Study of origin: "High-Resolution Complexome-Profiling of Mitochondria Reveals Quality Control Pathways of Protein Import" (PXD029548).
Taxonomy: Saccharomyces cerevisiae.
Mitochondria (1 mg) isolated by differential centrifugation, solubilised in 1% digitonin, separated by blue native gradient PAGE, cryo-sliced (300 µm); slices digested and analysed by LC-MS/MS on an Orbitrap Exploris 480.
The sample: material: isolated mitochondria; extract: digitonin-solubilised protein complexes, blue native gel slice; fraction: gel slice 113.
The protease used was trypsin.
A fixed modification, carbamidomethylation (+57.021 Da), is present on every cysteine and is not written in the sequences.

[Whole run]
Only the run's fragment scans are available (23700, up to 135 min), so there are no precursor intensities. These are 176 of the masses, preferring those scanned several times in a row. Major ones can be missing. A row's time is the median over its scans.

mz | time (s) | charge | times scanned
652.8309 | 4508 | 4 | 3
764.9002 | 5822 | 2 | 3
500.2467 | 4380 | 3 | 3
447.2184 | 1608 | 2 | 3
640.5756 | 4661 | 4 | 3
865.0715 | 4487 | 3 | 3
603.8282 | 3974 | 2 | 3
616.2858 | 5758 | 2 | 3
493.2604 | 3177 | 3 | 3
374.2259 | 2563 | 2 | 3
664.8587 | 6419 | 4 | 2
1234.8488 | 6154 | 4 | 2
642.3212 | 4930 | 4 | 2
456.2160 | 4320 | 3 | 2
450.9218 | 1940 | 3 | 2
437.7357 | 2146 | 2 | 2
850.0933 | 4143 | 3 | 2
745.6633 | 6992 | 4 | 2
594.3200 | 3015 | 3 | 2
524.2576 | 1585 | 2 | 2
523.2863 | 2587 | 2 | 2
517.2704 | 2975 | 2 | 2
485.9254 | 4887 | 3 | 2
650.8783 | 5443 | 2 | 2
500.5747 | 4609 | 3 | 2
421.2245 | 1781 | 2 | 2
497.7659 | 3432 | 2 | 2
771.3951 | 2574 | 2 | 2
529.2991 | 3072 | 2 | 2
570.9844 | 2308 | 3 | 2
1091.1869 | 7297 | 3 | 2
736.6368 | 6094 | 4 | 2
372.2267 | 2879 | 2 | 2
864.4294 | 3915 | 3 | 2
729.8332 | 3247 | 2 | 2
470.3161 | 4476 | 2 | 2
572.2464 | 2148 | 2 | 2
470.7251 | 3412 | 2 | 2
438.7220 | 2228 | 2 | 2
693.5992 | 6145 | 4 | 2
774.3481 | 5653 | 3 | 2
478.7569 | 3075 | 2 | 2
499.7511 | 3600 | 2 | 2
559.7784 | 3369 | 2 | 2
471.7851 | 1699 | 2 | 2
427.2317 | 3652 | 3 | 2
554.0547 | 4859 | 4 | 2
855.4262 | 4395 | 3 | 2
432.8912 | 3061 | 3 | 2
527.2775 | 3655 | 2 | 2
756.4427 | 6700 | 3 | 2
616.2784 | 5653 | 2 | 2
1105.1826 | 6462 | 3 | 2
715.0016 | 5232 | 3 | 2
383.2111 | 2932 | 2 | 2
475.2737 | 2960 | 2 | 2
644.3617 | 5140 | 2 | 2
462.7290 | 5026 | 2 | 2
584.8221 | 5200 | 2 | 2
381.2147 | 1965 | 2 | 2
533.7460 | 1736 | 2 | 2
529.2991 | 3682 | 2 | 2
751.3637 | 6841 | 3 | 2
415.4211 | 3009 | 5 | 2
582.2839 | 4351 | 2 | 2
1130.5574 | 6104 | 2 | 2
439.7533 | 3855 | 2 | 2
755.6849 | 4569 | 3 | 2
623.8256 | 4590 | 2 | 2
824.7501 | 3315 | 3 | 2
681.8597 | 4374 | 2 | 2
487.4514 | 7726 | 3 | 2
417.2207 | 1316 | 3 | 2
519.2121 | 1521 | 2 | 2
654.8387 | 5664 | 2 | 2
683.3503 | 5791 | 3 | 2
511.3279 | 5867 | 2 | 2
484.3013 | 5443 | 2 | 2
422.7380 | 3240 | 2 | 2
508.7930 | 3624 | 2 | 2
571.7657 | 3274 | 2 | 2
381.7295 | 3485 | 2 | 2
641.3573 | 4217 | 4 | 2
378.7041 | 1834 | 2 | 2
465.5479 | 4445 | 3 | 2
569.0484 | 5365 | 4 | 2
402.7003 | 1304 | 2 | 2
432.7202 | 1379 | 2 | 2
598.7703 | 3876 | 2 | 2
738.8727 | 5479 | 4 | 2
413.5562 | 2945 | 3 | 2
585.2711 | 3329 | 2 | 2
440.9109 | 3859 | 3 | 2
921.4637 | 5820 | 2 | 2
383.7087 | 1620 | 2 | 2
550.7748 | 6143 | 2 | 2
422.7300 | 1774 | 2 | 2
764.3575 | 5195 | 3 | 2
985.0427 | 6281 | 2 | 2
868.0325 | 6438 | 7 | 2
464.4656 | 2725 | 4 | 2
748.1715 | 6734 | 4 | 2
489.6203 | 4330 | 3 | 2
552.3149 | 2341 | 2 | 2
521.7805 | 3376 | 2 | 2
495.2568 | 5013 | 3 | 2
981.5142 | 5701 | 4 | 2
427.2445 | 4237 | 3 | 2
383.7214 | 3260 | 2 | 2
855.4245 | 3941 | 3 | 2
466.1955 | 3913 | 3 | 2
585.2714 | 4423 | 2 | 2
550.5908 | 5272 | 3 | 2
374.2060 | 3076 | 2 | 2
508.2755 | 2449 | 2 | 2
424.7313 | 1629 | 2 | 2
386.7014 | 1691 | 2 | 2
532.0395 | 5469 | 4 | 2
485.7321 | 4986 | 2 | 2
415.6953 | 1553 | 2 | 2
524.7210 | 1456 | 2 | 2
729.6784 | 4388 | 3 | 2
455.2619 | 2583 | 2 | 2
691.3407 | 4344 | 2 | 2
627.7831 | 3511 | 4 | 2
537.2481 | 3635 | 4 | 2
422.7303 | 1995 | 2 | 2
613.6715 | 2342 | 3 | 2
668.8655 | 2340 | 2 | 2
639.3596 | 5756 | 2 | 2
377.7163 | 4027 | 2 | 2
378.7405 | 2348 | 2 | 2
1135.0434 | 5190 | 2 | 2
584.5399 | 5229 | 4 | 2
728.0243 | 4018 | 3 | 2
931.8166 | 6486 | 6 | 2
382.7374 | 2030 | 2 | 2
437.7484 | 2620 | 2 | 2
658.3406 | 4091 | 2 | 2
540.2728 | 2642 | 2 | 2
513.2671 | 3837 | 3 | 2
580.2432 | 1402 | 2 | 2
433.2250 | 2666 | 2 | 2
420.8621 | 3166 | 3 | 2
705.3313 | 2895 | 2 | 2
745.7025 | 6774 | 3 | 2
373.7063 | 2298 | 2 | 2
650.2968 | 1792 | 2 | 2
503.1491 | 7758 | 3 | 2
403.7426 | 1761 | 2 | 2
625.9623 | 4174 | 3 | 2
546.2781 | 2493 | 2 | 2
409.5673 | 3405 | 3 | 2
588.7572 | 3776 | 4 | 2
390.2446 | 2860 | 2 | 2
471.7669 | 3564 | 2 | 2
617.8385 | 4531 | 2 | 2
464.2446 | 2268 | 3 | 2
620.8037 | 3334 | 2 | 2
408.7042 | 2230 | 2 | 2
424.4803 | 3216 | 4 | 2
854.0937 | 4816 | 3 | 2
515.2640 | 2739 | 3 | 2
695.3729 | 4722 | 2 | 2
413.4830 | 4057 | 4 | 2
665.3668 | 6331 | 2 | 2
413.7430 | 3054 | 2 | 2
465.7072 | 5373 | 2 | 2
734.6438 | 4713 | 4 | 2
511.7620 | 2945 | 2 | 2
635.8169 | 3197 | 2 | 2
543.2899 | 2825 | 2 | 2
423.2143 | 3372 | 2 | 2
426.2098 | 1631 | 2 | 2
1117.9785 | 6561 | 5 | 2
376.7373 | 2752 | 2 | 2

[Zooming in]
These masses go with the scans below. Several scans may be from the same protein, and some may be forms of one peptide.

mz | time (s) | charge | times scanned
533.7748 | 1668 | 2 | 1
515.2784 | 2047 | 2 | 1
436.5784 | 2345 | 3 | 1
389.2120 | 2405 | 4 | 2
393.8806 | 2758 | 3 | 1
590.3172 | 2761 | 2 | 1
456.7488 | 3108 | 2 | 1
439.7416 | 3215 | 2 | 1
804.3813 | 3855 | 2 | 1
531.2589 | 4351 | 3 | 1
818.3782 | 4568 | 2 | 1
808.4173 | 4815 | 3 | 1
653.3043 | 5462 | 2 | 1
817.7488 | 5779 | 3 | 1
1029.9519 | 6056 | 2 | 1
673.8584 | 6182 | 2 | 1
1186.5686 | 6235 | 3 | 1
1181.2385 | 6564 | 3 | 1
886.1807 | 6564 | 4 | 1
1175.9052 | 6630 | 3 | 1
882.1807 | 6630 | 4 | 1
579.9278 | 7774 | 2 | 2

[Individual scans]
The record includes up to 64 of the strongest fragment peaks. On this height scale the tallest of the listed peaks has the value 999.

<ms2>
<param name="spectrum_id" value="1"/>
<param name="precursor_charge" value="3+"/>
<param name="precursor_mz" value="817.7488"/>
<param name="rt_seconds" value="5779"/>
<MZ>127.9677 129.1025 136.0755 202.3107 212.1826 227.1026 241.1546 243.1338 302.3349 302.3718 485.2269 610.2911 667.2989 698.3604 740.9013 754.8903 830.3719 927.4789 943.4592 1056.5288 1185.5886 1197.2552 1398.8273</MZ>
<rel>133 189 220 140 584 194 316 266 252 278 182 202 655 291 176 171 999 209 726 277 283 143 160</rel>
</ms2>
Match: [+27.9949]-VIEDAKKDPELEILYGGQYDK
Match probability: 0.35
Peaks accounted for:
- y5, 610.2911
- y6, 667.2989
- y7, 830.3719
- y8, 943.4592
- y9, 1056.5288
- y10, 1185.5886
- b2, 241.1546
- b4, 485.2269
- b8, 927.4789
- b12++, 698.3604
- b13++, 754.8903
- y1-H2O, 129.1025
- PE internal, 227.1026
- IE internal, 243.1338
- imm(Y), 136.0755

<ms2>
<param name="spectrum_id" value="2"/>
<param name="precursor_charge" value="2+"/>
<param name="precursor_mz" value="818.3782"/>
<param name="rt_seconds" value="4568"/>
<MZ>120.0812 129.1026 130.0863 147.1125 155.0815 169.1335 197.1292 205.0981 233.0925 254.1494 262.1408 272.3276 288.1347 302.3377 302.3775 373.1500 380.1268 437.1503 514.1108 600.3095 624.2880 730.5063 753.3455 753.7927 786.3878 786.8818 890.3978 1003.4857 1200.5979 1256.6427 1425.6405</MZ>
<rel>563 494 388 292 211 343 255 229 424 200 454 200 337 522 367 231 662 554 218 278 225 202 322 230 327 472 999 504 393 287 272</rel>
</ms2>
Match: [+27.9949]-GFM[+15.9949]GPVIHEQSFDK
Match probability: 0.90
Peaks accounted for:
- y1, 147.1125
- y2, 262.1408
- y5, 624.2880
- y6, 753.3455
- y7, 890.3978
- y8, 1003.4857
- y10++, 600.3095
- y11, 1256.6427
- b2, 233.0925
- b3, 380.1268
- b4, 437.1503
- y1-H2O, 129.1026
- y1-NH3, 130.0863
- b4-CH4SO, 373.1500
- b13-CH4SO, 1425.6405
- a2, 205.0981
- GP internal, 155.0815
- PV-CO internal, 169.1335
- PV internal, 197.1292
- GPV internal, 254.1494
- imm(F), 120.0812

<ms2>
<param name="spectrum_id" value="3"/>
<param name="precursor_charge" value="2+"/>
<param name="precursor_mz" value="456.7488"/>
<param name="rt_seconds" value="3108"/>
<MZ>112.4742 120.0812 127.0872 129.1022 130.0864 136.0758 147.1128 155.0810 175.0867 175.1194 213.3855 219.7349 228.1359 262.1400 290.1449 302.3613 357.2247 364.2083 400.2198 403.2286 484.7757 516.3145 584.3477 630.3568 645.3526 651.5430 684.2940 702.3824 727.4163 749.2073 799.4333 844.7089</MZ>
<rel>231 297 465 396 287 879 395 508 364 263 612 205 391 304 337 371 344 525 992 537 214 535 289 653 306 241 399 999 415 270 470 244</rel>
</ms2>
Match: AGGPNILS[+27.9949]R
Match probability: 0.90
Peaks accounted for:
- y1, 175.1194
- y2, 290.1449
- y3, 403.2286
- y4, 516.3145
- y5, 630.3568
- y6, 727.4163
- y6++, 364.2083

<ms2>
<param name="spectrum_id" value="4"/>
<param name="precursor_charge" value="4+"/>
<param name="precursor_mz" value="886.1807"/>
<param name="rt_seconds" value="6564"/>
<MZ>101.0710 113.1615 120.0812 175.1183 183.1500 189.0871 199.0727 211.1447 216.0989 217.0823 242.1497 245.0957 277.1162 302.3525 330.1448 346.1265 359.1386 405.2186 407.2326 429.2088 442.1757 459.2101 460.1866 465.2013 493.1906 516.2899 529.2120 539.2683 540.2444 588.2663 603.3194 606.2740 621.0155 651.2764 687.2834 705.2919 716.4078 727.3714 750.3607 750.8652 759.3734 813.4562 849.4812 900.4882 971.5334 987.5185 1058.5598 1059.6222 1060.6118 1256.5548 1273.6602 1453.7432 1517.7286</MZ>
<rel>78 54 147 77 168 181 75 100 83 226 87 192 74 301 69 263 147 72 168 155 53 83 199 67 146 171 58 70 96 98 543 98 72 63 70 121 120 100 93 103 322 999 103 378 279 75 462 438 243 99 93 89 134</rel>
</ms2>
Match: SEEFLSDMFGILQSQNVVPM[+15.9949]NTSASPISGGNLR
Match probability: 0.90
Peaks accounted for:
- y1, 175.1183
- y5, 516.2899
- y6, 603.3194
- y7, 716.4078
- y8, 813.4562
- y8++, 407.2326
- y9, 900.4882
- y10, 971.5334
- y11, 1058.5598
- y13, 1273.6602
- y15, 1517.7286
- y15++, 759.3734
- b2, 217.0823
- b3, 346.1265
- b4, 493.1906
- b5, 606.2740
- b11, 1256.5548
- y15-CH4SO, 1453.7432
- y15-CH4SO++, 727.3714
- y15-H2O++, 750.3607
- y15-NH3++, 750.8652
- b2-H2O, 199.0727
- b5-H2O, 588.2663
- a2, 189.0871
- a4, 465.2013
- PI-CO internal, 183.1500
- PI internal, 211.1447
- QS internal, 216.0989
- LQ internal, 242.1497
- PM[+15.9949] internal, 245.0957
- EF internal, 277.1162
- PM[+15.9949]N internal, 359.1386
- SQNV internal, 429.2088
- PM[+15.9949]NT internal, 460.1866
- imm(Q), 101.0710
- imm(F), 120.0812

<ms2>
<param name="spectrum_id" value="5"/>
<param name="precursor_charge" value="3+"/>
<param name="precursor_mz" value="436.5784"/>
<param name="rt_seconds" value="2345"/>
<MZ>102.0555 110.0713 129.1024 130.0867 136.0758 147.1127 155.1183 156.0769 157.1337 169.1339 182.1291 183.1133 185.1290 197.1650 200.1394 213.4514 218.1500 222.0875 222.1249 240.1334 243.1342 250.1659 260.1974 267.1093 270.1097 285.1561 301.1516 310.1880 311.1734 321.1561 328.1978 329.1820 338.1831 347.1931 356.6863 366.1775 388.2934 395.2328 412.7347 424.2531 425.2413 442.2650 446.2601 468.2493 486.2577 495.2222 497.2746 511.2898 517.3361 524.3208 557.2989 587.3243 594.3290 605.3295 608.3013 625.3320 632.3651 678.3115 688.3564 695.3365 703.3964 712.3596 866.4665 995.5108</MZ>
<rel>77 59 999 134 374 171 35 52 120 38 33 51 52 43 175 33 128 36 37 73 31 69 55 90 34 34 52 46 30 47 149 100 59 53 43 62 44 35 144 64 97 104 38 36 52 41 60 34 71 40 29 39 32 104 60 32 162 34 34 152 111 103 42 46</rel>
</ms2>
Match: KAIEYADEKLK
Match probability: 0.99
Peaks accounted for:
- y1, 147.1127
- y2, 260.1974
- y3, 388.2934
- y4, 517.3361
- y5, 632.3651
- y6, 703.3964
- y7, 866.4665
- y8, 995.5108
- b2, 200.1394
- b4, 442.2650
- b5, 605.3295
- y1-H2O, 129.1024
- y1-NH3, 130.0867
- y4-H2O++, 250.1659
- b2-H2O, 182.1291
- b2-NH3, 183.1133
- b4-H2O, 424.2531
- b4-NH3, 425.2413
- b5-H2O, 587.3243
- DEKL internal, 486.2577
- imm(E), 102.0555
- imm(Y), 136.0758

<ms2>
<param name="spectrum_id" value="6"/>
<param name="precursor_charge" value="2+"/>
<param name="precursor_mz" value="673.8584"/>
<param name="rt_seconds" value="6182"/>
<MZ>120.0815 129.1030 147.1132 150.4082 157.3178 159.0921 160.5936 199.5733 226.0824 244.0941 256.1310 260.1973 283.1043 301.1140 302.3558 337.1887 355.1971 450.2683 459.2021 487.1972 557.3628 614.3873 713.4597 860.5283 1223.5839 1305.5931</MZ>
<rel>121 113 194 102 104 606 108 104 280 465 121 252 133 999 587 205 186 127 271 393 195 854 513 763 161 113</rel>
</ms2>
Match: [+27.9949]-SQGWFVGPTVIK
Match probability: 0.90
Peaks accounted for:
- y1, 147.1132
- y2, 260.1973
- y5, 557.3628
- y6, 614.3873
- y7, 713.4597
- y8, 860.5283
- b2, 244.0941
- b3, 301.1140
- b4, 487.1972
- y1-H2O, 129.1030
- b2-H2O, 226.0824
- b3-H2O, 283.1043
- a4, 459.2021
- GPT internal, 256.1310
- VGPT internal, 355.1971
- imm(F), 120.0815
- imm(W), 159.0921

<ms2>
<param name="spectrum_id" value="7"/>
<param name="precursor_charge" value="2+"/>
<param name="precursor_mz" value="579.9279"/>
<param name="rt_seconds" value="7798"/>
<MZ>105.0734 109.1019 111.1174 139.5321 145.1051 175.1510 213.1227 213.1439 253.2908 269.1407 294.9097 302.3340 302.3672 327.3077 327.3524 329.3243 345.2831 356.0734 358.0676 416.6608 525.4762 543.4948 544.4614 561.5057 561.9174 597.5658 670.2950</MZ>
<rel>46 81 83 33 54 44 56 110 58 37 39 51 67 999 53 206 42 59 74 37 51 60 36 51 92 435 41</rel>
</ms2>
Match: not identified

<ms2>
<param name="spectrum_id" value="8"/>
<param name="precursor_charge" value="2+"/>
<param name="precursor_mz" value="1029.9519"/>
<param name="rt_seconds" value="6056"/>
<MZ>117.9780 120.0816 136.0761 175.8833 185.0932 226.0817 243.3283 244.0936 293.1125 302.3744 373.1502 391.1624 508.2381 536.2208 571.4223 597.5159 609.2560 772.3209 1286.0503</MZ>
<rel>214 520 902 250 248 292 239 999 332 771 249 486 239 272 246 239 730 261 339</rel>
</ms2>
Match: ENFYELTDFKYPSNYE
Match probability: 0.90
Peaks accounted for:
- y5, 609.2560
- y6, 772.3209
- b2, 244.0936
- b3, 391.1624
- y2-H2O, 293.1125
- b2-H2O, 226.0817
- b3-H2O, 373.1502
- b4-H2O, 536.2208
- PS internal, 185.0932
- imm(F), 120.0816
- imm(Y), 136.0761

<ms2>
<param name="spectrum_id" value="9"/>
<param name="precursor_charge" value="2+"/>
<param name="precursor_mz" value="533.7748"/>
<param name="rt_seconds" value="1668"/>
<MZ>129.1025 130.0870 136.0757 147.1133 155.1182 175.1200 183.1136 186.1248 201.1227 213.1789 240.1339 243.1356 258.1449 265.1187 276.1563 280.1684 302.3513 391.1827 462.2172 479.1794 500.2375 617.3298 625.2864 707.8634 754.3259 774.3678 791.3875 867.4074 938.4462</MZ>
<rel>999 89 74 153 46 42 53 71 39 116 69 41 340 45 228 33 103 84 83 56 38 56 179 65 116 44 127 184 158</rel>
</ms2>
Compared with scan 5, this peptide measures about 241.18 Da lighter. The peaks in common include scan 5's y1. Shifted by that mass: scan 5's y4 to 276.1563 (y2 here), y5 to 391.1827 (y3 here), y6 to 462.2172 (y4 here), y7 to 625.2864 (y5 here), y8 to 754.3259 (y6 here).
Match: KAIEYADEK
Match probability: 0.99
Peaks accounted for:
- y1, 147.1133
- y2, 276.1563
- y3, 391.1827
- y4, 462.2172
- y5, 625.2864
- y6, 754.3259
- y7, 867.4074
- y8, 938.4462
- b7, 791.3875
- y1-H2O, 129.1025
- y1-NH3, 130.0870
- y2-H2O, 258.1449
- b2-NH3, 183.1136
- b7-NH3, 774.3678
- IE internal, 243.1356
- EYAD internal, 479.1794
- imm(Y), 136.0757

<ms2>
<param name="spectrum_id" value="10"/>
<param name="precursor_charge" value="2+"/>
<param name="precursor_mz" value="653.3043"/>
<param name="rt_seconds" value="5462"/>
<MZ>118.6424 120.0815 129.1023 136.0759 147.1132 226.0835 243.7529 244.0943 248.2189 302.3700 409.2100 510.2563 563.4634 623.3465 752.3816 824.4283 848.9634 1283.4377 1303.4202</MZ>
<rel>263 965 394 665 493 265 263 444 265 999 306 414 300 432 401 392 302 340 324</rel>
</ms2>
Match: ENFYELTDFK
Match probability: 0.99
Peaks accounted for:
- y1, 147.1132
- y3, 409.2100
- y4, 510.2563
- y5, 623.3465
- y6, 752.3816
- b2, 244.0943
- y1-H2O, 129.1023
- b2-H2O, 226.0835
- imm(F), 120.0815
- imm(Y), 136.0759

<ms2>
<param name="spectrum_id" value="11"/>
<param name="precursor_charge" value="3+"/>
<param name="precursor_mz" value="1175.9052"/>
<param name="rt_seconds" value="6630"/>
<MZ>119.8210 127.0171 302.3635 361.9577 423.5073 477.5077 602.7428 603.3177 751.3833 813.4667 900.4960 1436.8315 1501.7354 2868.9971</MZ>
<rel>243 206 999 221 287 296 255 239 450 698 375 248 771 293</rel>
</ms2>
Against scan 4, this peptide measures about 16.00 Da lighter. Recurring here: that scan's y6, y8 and y9. Shifted by that mass, divided by the ion's charge: that scan's y15 to 1501.7354, y15++ to 751.3833.
Match: SEEFLSDMFGILQSQNVVPMNTSASPISGGNLR
Match probability: 0.60
Peaks accounted for:
- y6, 603.3177
- y8, 813.4667
- y9, 900.4960
- y15, 1501.7354
- y15++, 751.3833

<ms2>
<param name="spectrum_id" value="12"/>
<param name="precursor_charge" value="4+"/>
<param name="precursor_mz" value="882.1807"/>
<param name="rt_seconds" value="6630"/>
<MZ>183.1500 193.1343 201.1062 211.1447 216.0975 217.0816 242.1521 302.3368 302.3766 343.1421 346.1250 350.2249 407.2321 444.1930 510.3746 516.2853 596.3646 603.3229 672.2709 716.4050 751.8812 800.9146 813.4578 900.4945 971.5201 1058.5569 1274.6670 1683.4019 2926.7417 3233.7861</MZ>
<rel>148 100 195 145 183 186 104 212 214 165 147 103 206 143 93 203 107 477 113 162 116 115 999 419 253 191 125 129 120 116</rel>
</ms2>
Against scan 4, the neutral mass is about 16.00 Da lighter. Recurring here: that scan's y5, y6, y7, y8, y8++, y9, y10 and y11.
Match: SEEFLSDMFGILQSQNVVPMNTSASPISGGNLR
Match probability: 0.90
Peaks accounted for:
- y5, 516.2853
- y6, 603.3229
- y7, 716.4050
- y8, 813.4578
- y8++, 407.2321
- y9, 900.4945
- y10, 971.5201
- y11, 1058.5569
- y16++, 800.9146
- b2, 217.0816
- b3, 346.1250
- PI-CO internal, 183.1500
- PI internal, 211.1447
- QS internal, 216.0975
- LQ internal, 242.1521
- PMN internal, 343.1421
- PMNT internal, 444.1930

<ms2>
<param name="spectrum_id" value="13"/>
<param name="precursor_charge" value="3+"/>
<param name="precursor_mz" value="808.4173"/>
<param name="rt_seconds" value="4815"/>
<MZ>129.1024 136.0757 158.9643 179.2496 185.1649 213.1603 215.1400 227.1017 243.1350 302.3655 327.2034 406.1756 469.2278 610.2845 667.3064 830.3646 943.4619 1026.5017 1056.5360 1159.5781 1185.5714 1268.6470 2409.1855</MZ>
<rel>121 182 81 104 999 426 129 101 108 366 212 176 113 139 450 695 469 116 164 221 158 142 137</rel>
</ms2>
Match: VIEDAKKDPELEILYGGQYDK
Match probability: 0.90
Peaks accounted for:
- y5, 610.2845
- y6, 667.3064
- y7, 830.3646
- y8, 943.4619
- y9, 1056.5360
- y10, 1185.5714
- b2, 213.1603
- y1-H2O, 129.1024
- a2, 185.1649
- IE-CO internal, 215.1400
- PE internal, 227.1017
- IE internal, 243.1350
- YGGQ internal, 406.1756
- PELE internal, 469.2278
- imm(Y), 136.0757

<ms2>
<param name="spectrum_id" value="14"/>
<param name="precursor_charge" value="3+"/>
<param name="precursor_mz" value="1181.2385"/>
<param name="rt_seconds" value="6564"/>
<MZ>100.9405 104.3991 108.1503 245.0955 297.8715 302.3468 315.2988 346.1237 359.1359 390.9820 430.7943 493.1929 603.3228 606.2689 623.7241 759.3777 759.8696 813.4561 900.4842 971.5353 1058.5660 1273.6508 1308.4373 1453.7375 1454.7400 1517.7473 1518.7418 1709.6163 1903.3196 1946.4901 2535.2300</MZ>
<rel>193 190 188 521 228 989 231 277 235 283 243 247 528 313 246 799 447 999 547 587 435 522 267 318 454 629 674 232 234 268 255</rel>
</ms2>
Same neutral mass as scan 4, at another charge and at about the same time. Recurring here: that scan's y6, y8, y9, y10, y11, y13, y15 and y15++.
Match: SEEFLSDMFGILQSQNVVPM[+15.9949]NTSASPISGGNLR
Match probability: 0.90
Peaks accounted for:
- y6, 603.3228
- y8, 813.4561
- y9, 900.4842
- y10, 971.5353
- y11, 1058.5660
- y13, 1273.6508
- y15, 1517.7473
- y15++, 759.3777
- b3, 346.1237
- b4, 493.1929
- b5, 606.2689
- y15-CH4SO, 1453.7375
- PM[+15.9949] internal, 245.0955
- PM[+15.9949]N internal, 359.1359
- y15-CH4SO isotope, 1454.7400
- y15 isotope, 1518.7418

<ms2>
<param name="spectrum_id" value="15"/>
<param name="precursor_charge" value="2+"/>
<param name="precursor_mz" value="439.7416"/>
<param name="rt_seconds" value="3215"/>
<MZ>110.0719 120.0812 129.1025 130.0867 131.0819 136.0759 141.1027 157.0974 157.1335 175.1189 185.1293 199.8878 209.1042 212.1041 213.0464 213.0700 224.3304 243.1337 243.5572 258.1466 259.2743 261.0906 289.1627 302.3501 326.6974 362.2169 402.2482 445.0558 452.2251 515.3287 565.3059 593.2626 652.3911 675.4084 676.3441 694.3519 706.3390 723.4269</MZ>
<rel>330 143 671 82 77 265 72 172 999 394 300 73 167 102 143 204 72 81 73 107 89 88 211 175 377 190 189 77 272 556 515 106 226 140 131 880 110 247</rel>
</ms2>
Match: ALELYNR
Match probability: 0.99
Peaks accounted for:
- y1, 175.1189
- y2, 289.1627
- y3, 452.2251
- y4, 565.3059
- y5, 694.3519
- b2, 185.1293
- y5-H2O, 676.3441
- a2, 157.1335
- LE internal, 243.1337
- imm(Y), 136.0759

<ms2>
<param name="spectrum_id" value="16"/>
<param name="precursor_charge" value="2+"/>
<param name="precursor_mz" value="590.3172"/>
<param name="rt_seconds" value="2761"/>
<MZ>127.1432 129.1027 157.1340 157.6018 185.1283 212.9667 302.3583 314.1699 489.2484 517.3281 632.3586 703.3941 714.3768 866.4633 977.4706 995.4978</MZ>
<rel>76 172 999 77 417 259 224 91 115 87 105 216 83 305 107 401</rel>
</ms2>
Relative to scan 5, this peptide measures about 128.09 Da lighter. Recurring here: that scan's y4, y5, y6, y7 and y8. Shifted by that mass: that scan's b4 to 314.1699 (b3 here).
Match: AIEYADEKLK
Match probability: 0.99
Peaks accounted for:
- y4, 517.3281
- y5, 632.3586
- y6, 703.3941
- y7, 866.4633
- y8, 995.4978
- b2, 185.1283
- b3, 314.1699
- y1-H2O, 129.1027
- y8-H2O++, 489.2484
- a2, 157.1340

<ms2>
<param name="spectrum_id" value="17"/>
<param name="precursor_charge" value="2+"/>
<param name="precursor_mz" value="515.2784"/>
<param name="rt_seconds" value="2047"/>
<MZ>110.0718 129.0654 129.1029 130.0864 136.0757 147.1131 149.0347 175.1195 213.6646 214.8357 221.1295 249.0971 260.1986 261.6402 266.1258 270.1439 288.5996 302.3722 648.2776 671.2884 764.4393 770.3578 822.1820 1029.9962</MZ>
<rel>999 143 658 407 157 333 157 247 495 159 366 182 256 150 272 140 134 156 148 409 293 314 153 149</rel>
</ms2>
Match: HQAYGNVIK
Match probability: 0.98
Peaks accounted for:
- y1, 147.1131
- y2, 260.1986
- y7, 764.4393
- b2, 266.1258
- b6, 671.2884
- b7, 770.3578
- y1-H2O, 129.1029
- y1-NH3, 130.0864
- b2-NH3, 249.0971
- imm(H), 110.0718
- imm(Y), 136.0757

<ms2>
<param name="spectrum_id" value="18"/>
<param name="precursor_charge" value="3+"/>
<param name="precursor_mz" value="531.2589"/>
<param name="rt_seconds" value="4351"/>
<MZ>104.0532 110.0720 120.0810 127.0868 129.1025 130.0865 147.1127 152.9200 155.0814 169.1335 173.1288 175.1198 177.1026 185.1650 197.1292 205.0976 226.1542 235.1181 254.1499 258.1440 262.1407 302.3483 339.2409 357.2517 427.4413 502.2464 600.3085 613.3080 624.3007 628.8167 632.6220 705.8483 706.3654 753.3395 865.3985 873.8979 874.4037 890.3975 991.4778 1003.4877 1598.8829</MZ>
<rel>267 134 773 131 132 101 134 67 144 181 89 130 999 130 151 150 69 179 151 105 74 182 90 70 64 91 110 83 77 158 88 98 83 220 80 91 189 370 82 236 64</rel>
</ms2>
Compared with scan 2, the neutral mass is about 43.99 Da lighter. The peaks in common include scan 2's y1, y2, y5, y6, y7, y8 and y10++.
Match: GFMGPVIHEQSFDK
Match probability: 0.99
Peaks accounted for:
- y1, 147.1127
- y2, 262.1407
- y5, 624.3007
- y6, 753.3395
- y7, 890.3975
- y8, 1003.4877
- y8++, 502.2464
- y10++, 600.3085
- y11++, 628.8167
- b2, 205.0976
- y1-H2O, 129.1025
- y1-NH3, 130.0865
- a2, 177.1026
- GP-CO internal, 127.0868
- GP internal, 155.0814
- PV-CO internal, 169.1335
- PV internal, 197.1292
- GPV internal, 254.1499
- imm(M), 104.0532
- imm(H), 110.0720
- imm(F), 120.0810

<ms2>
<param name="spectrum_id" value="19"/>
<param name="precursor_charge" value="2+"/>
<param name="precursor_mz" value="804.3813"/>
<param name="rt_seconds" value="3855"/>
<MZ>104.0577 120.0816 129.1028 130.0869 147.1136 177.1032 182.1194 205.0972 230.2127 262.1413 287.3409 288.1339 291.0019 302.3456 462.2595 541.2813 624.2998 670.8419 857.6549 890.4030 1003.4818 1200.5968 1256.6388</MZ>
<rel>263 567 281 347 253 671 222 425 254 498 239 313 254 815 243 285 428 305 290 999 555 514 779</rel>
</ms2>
Compared with scan 18, this peptide measures about 15.99 Da heavier. Recurring here: that scan's b2, y1, y2, y5, y7 and y8.
Match: GFM[+15.9949]GPVIHEQSFDK
Match probability: 0.99
Peaks accounted for:
- y1, 147.1136
- y2, 262.1413
- y5, 624.2998
- y7, 890.4030
- y8, 1003.4818
- y11, 1256.6388
- b2, 205.0972
- y1-H2O, 129.1028
- y1-NH3, 130.0869
- b3-CH4SO, 288.1339
- b6-CH4SO, 541.2813
- a2, 177.1032
- imm(F), 120.0816

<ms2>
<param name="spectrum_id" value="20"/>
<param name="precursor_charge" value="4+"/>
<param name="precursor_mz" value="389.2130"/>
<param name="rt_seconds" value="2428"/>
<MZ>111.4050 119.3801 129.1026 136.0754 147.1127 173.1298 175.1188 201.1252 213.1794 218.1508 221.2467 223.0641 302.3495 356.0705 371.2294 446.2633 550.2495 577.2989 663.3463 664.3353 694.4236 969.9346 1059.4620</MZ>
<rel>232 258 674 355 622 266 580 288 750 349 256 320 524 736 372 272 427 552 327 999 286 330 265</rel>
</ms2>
Match: unknown

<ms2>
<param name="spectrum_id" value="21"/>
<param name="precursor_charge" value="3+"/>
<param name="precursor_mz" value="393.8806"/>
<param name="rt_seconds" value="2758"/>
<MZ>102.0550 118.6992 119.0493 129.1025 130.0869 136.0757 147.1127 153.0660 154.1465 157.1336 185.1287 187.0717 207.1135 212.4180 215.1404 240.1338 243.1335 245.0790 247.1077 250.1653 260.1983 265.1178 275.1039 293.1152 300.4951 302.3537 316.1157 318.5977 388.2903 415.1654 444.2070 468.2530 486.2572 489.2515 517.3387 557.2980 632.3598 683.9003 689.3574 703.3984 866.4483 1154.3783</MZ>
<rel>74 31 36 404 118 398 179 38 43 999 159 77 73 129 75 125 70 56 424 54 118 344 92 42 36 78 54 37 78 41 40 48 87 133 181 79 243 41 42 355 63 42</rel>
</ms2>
The same neutral mass as scan 16, in a different charge state and at about the same time. Shared peaks include scan 16's b2, y4, y5, y6 and y7.
Match: AIEYADEKLK
Match probability: 0.99
Peaks accounted for:
- y1, 147.1127
- y2, 260.1983
- y3, 388.2903
- y4, 517.3387
- y5, 632.3598
- y6, 703.3984
- y7, 866.4483
- b2, 185.1287
- y1-H2O, 129.1025
- y1-NH3, 130.0869
- y4-H2O++, 250.1653
- y8-H2O++, 489.2515
- a2, 157.1336
- AD internal, 187.0717
- IE-CO internal, 215.1404
- IE internal, 243.1335
- DE internal, 245.0790
- EY-CO internal, 265.1178
- EY-H2O internal, 275.1039
- EY internal, 293.1152
- ADE internal, 316.1157
- ADEK internal, 444.2070
- DEKL internal, 486.2572
- imm(E), 102.0550
- imm(Y), 136.0757

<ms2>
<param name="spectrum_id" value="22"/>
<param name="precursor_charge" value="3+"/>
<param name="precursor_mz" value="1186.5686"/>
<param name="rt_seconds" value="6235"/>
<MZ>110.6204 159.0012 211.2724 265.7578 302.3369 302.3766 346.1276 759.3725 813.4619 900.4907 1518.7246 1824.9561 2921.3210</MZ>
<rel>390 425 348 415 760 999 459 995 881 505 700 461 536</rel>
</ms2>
Compared with scan 4, this peptide measures about 15.99 Da heavier. Recurring here: that scan's b3, y8, y9 and y15++.
Match: SEEFLSDM[+15.9949]FGILQSQNVVPM[+15.9949]NTSASPISGGNLR
Match probability: 0.60
Peaks accounted for:
- y8, 813.4619
- y9, 900.4907
- y15++, 759.3725
- b3, 346.1276

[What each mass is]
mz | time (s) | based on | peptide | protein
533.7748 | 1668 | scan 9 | KAIEYADEK | PUT2
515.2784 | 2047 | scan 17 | HQAYGNVIK | PET309
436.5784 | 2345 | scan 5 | KAIEYADEKLK | PUT2
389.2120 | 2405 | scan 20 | unlabelled | -
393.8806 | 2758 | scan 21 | AIEYADEKLK | PUT2
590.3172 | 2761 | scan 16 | AIEYADEKLK | PUT2
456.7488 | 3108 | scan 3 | AGGPNILS[+27.9949]R | PUT2
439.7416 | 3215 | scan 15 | ALELYNR | PET309
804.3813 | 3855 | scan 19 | GFM[+15.9949]GPVIHEQSFDK | PUT2
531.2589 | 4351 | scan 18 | GFMGPVIHEQSFDK | PUT2
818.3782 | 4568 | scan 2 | [+27.9949]-GFM[+15.9949]GPVIHEQSFDK | PUT2
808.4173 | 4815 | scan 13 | VIEDAKKDPELEILYGGQYDK | PUT2
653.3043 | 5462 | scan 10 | ENFYELTDFK | PUT2
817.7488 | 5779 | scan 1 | [+27.9949]-VIEDAKKDPELEILYGGQYDK (only a guess) | PUT2, if the peptide is right
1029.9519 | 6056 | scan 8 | ENFYELTDFKYPSNYE | PUT2
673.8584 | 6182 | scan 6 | [+27.9949]-SQGWFVGPTVIK | PUT2
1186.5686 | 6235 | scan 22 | SEEFLSDM[+15.9949]FGILQSQNVVPM[+15.9949]NTSASPISGGNLR (uncertain) | PUT2, if the peptide is right
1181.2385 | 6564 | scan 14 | SEEFLSDMFGILQSQNVVPM[+15.9949]NTSASPISGGNLR | PUT2
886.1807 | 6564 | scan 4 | SEEFLSDMFGILQSQNVVPM[+15.9949]NTSASPISGGNLR | PUT2
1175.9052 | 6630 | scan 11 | SEEFLSDMFGILQSQNVVPMNTSASPISGGNLR (uncertain) | PUT2, if the peptide is right
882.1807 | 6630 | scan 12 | SEEFLSDMFGILQSQNVVPMNTSASPISGGNLR | PUT2
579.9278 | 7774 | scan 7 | unlabelled | -

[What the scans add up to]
- Scans 2, 3, 4, 5, 6, 8, 9, 10, 12, 13, 14, 16, 18, 19 and 21: 10 peptides of Delta-1-pyrroline-5-carboxylate dehydrogenase, mitochondrial (PUT2, P07275). These scans cover residues 364-410, 414-446, 499-509, 543-551 and 560-575 of its 575 residues. Scans 1, 11 and 22 may belong here too.
- Scans 15 and 17: 2 peptides of Mitochondrial COX1 translation regulator PET309 (PET309, P32522). These scans cover residues 95-103 and 700-706 of its 965 residues.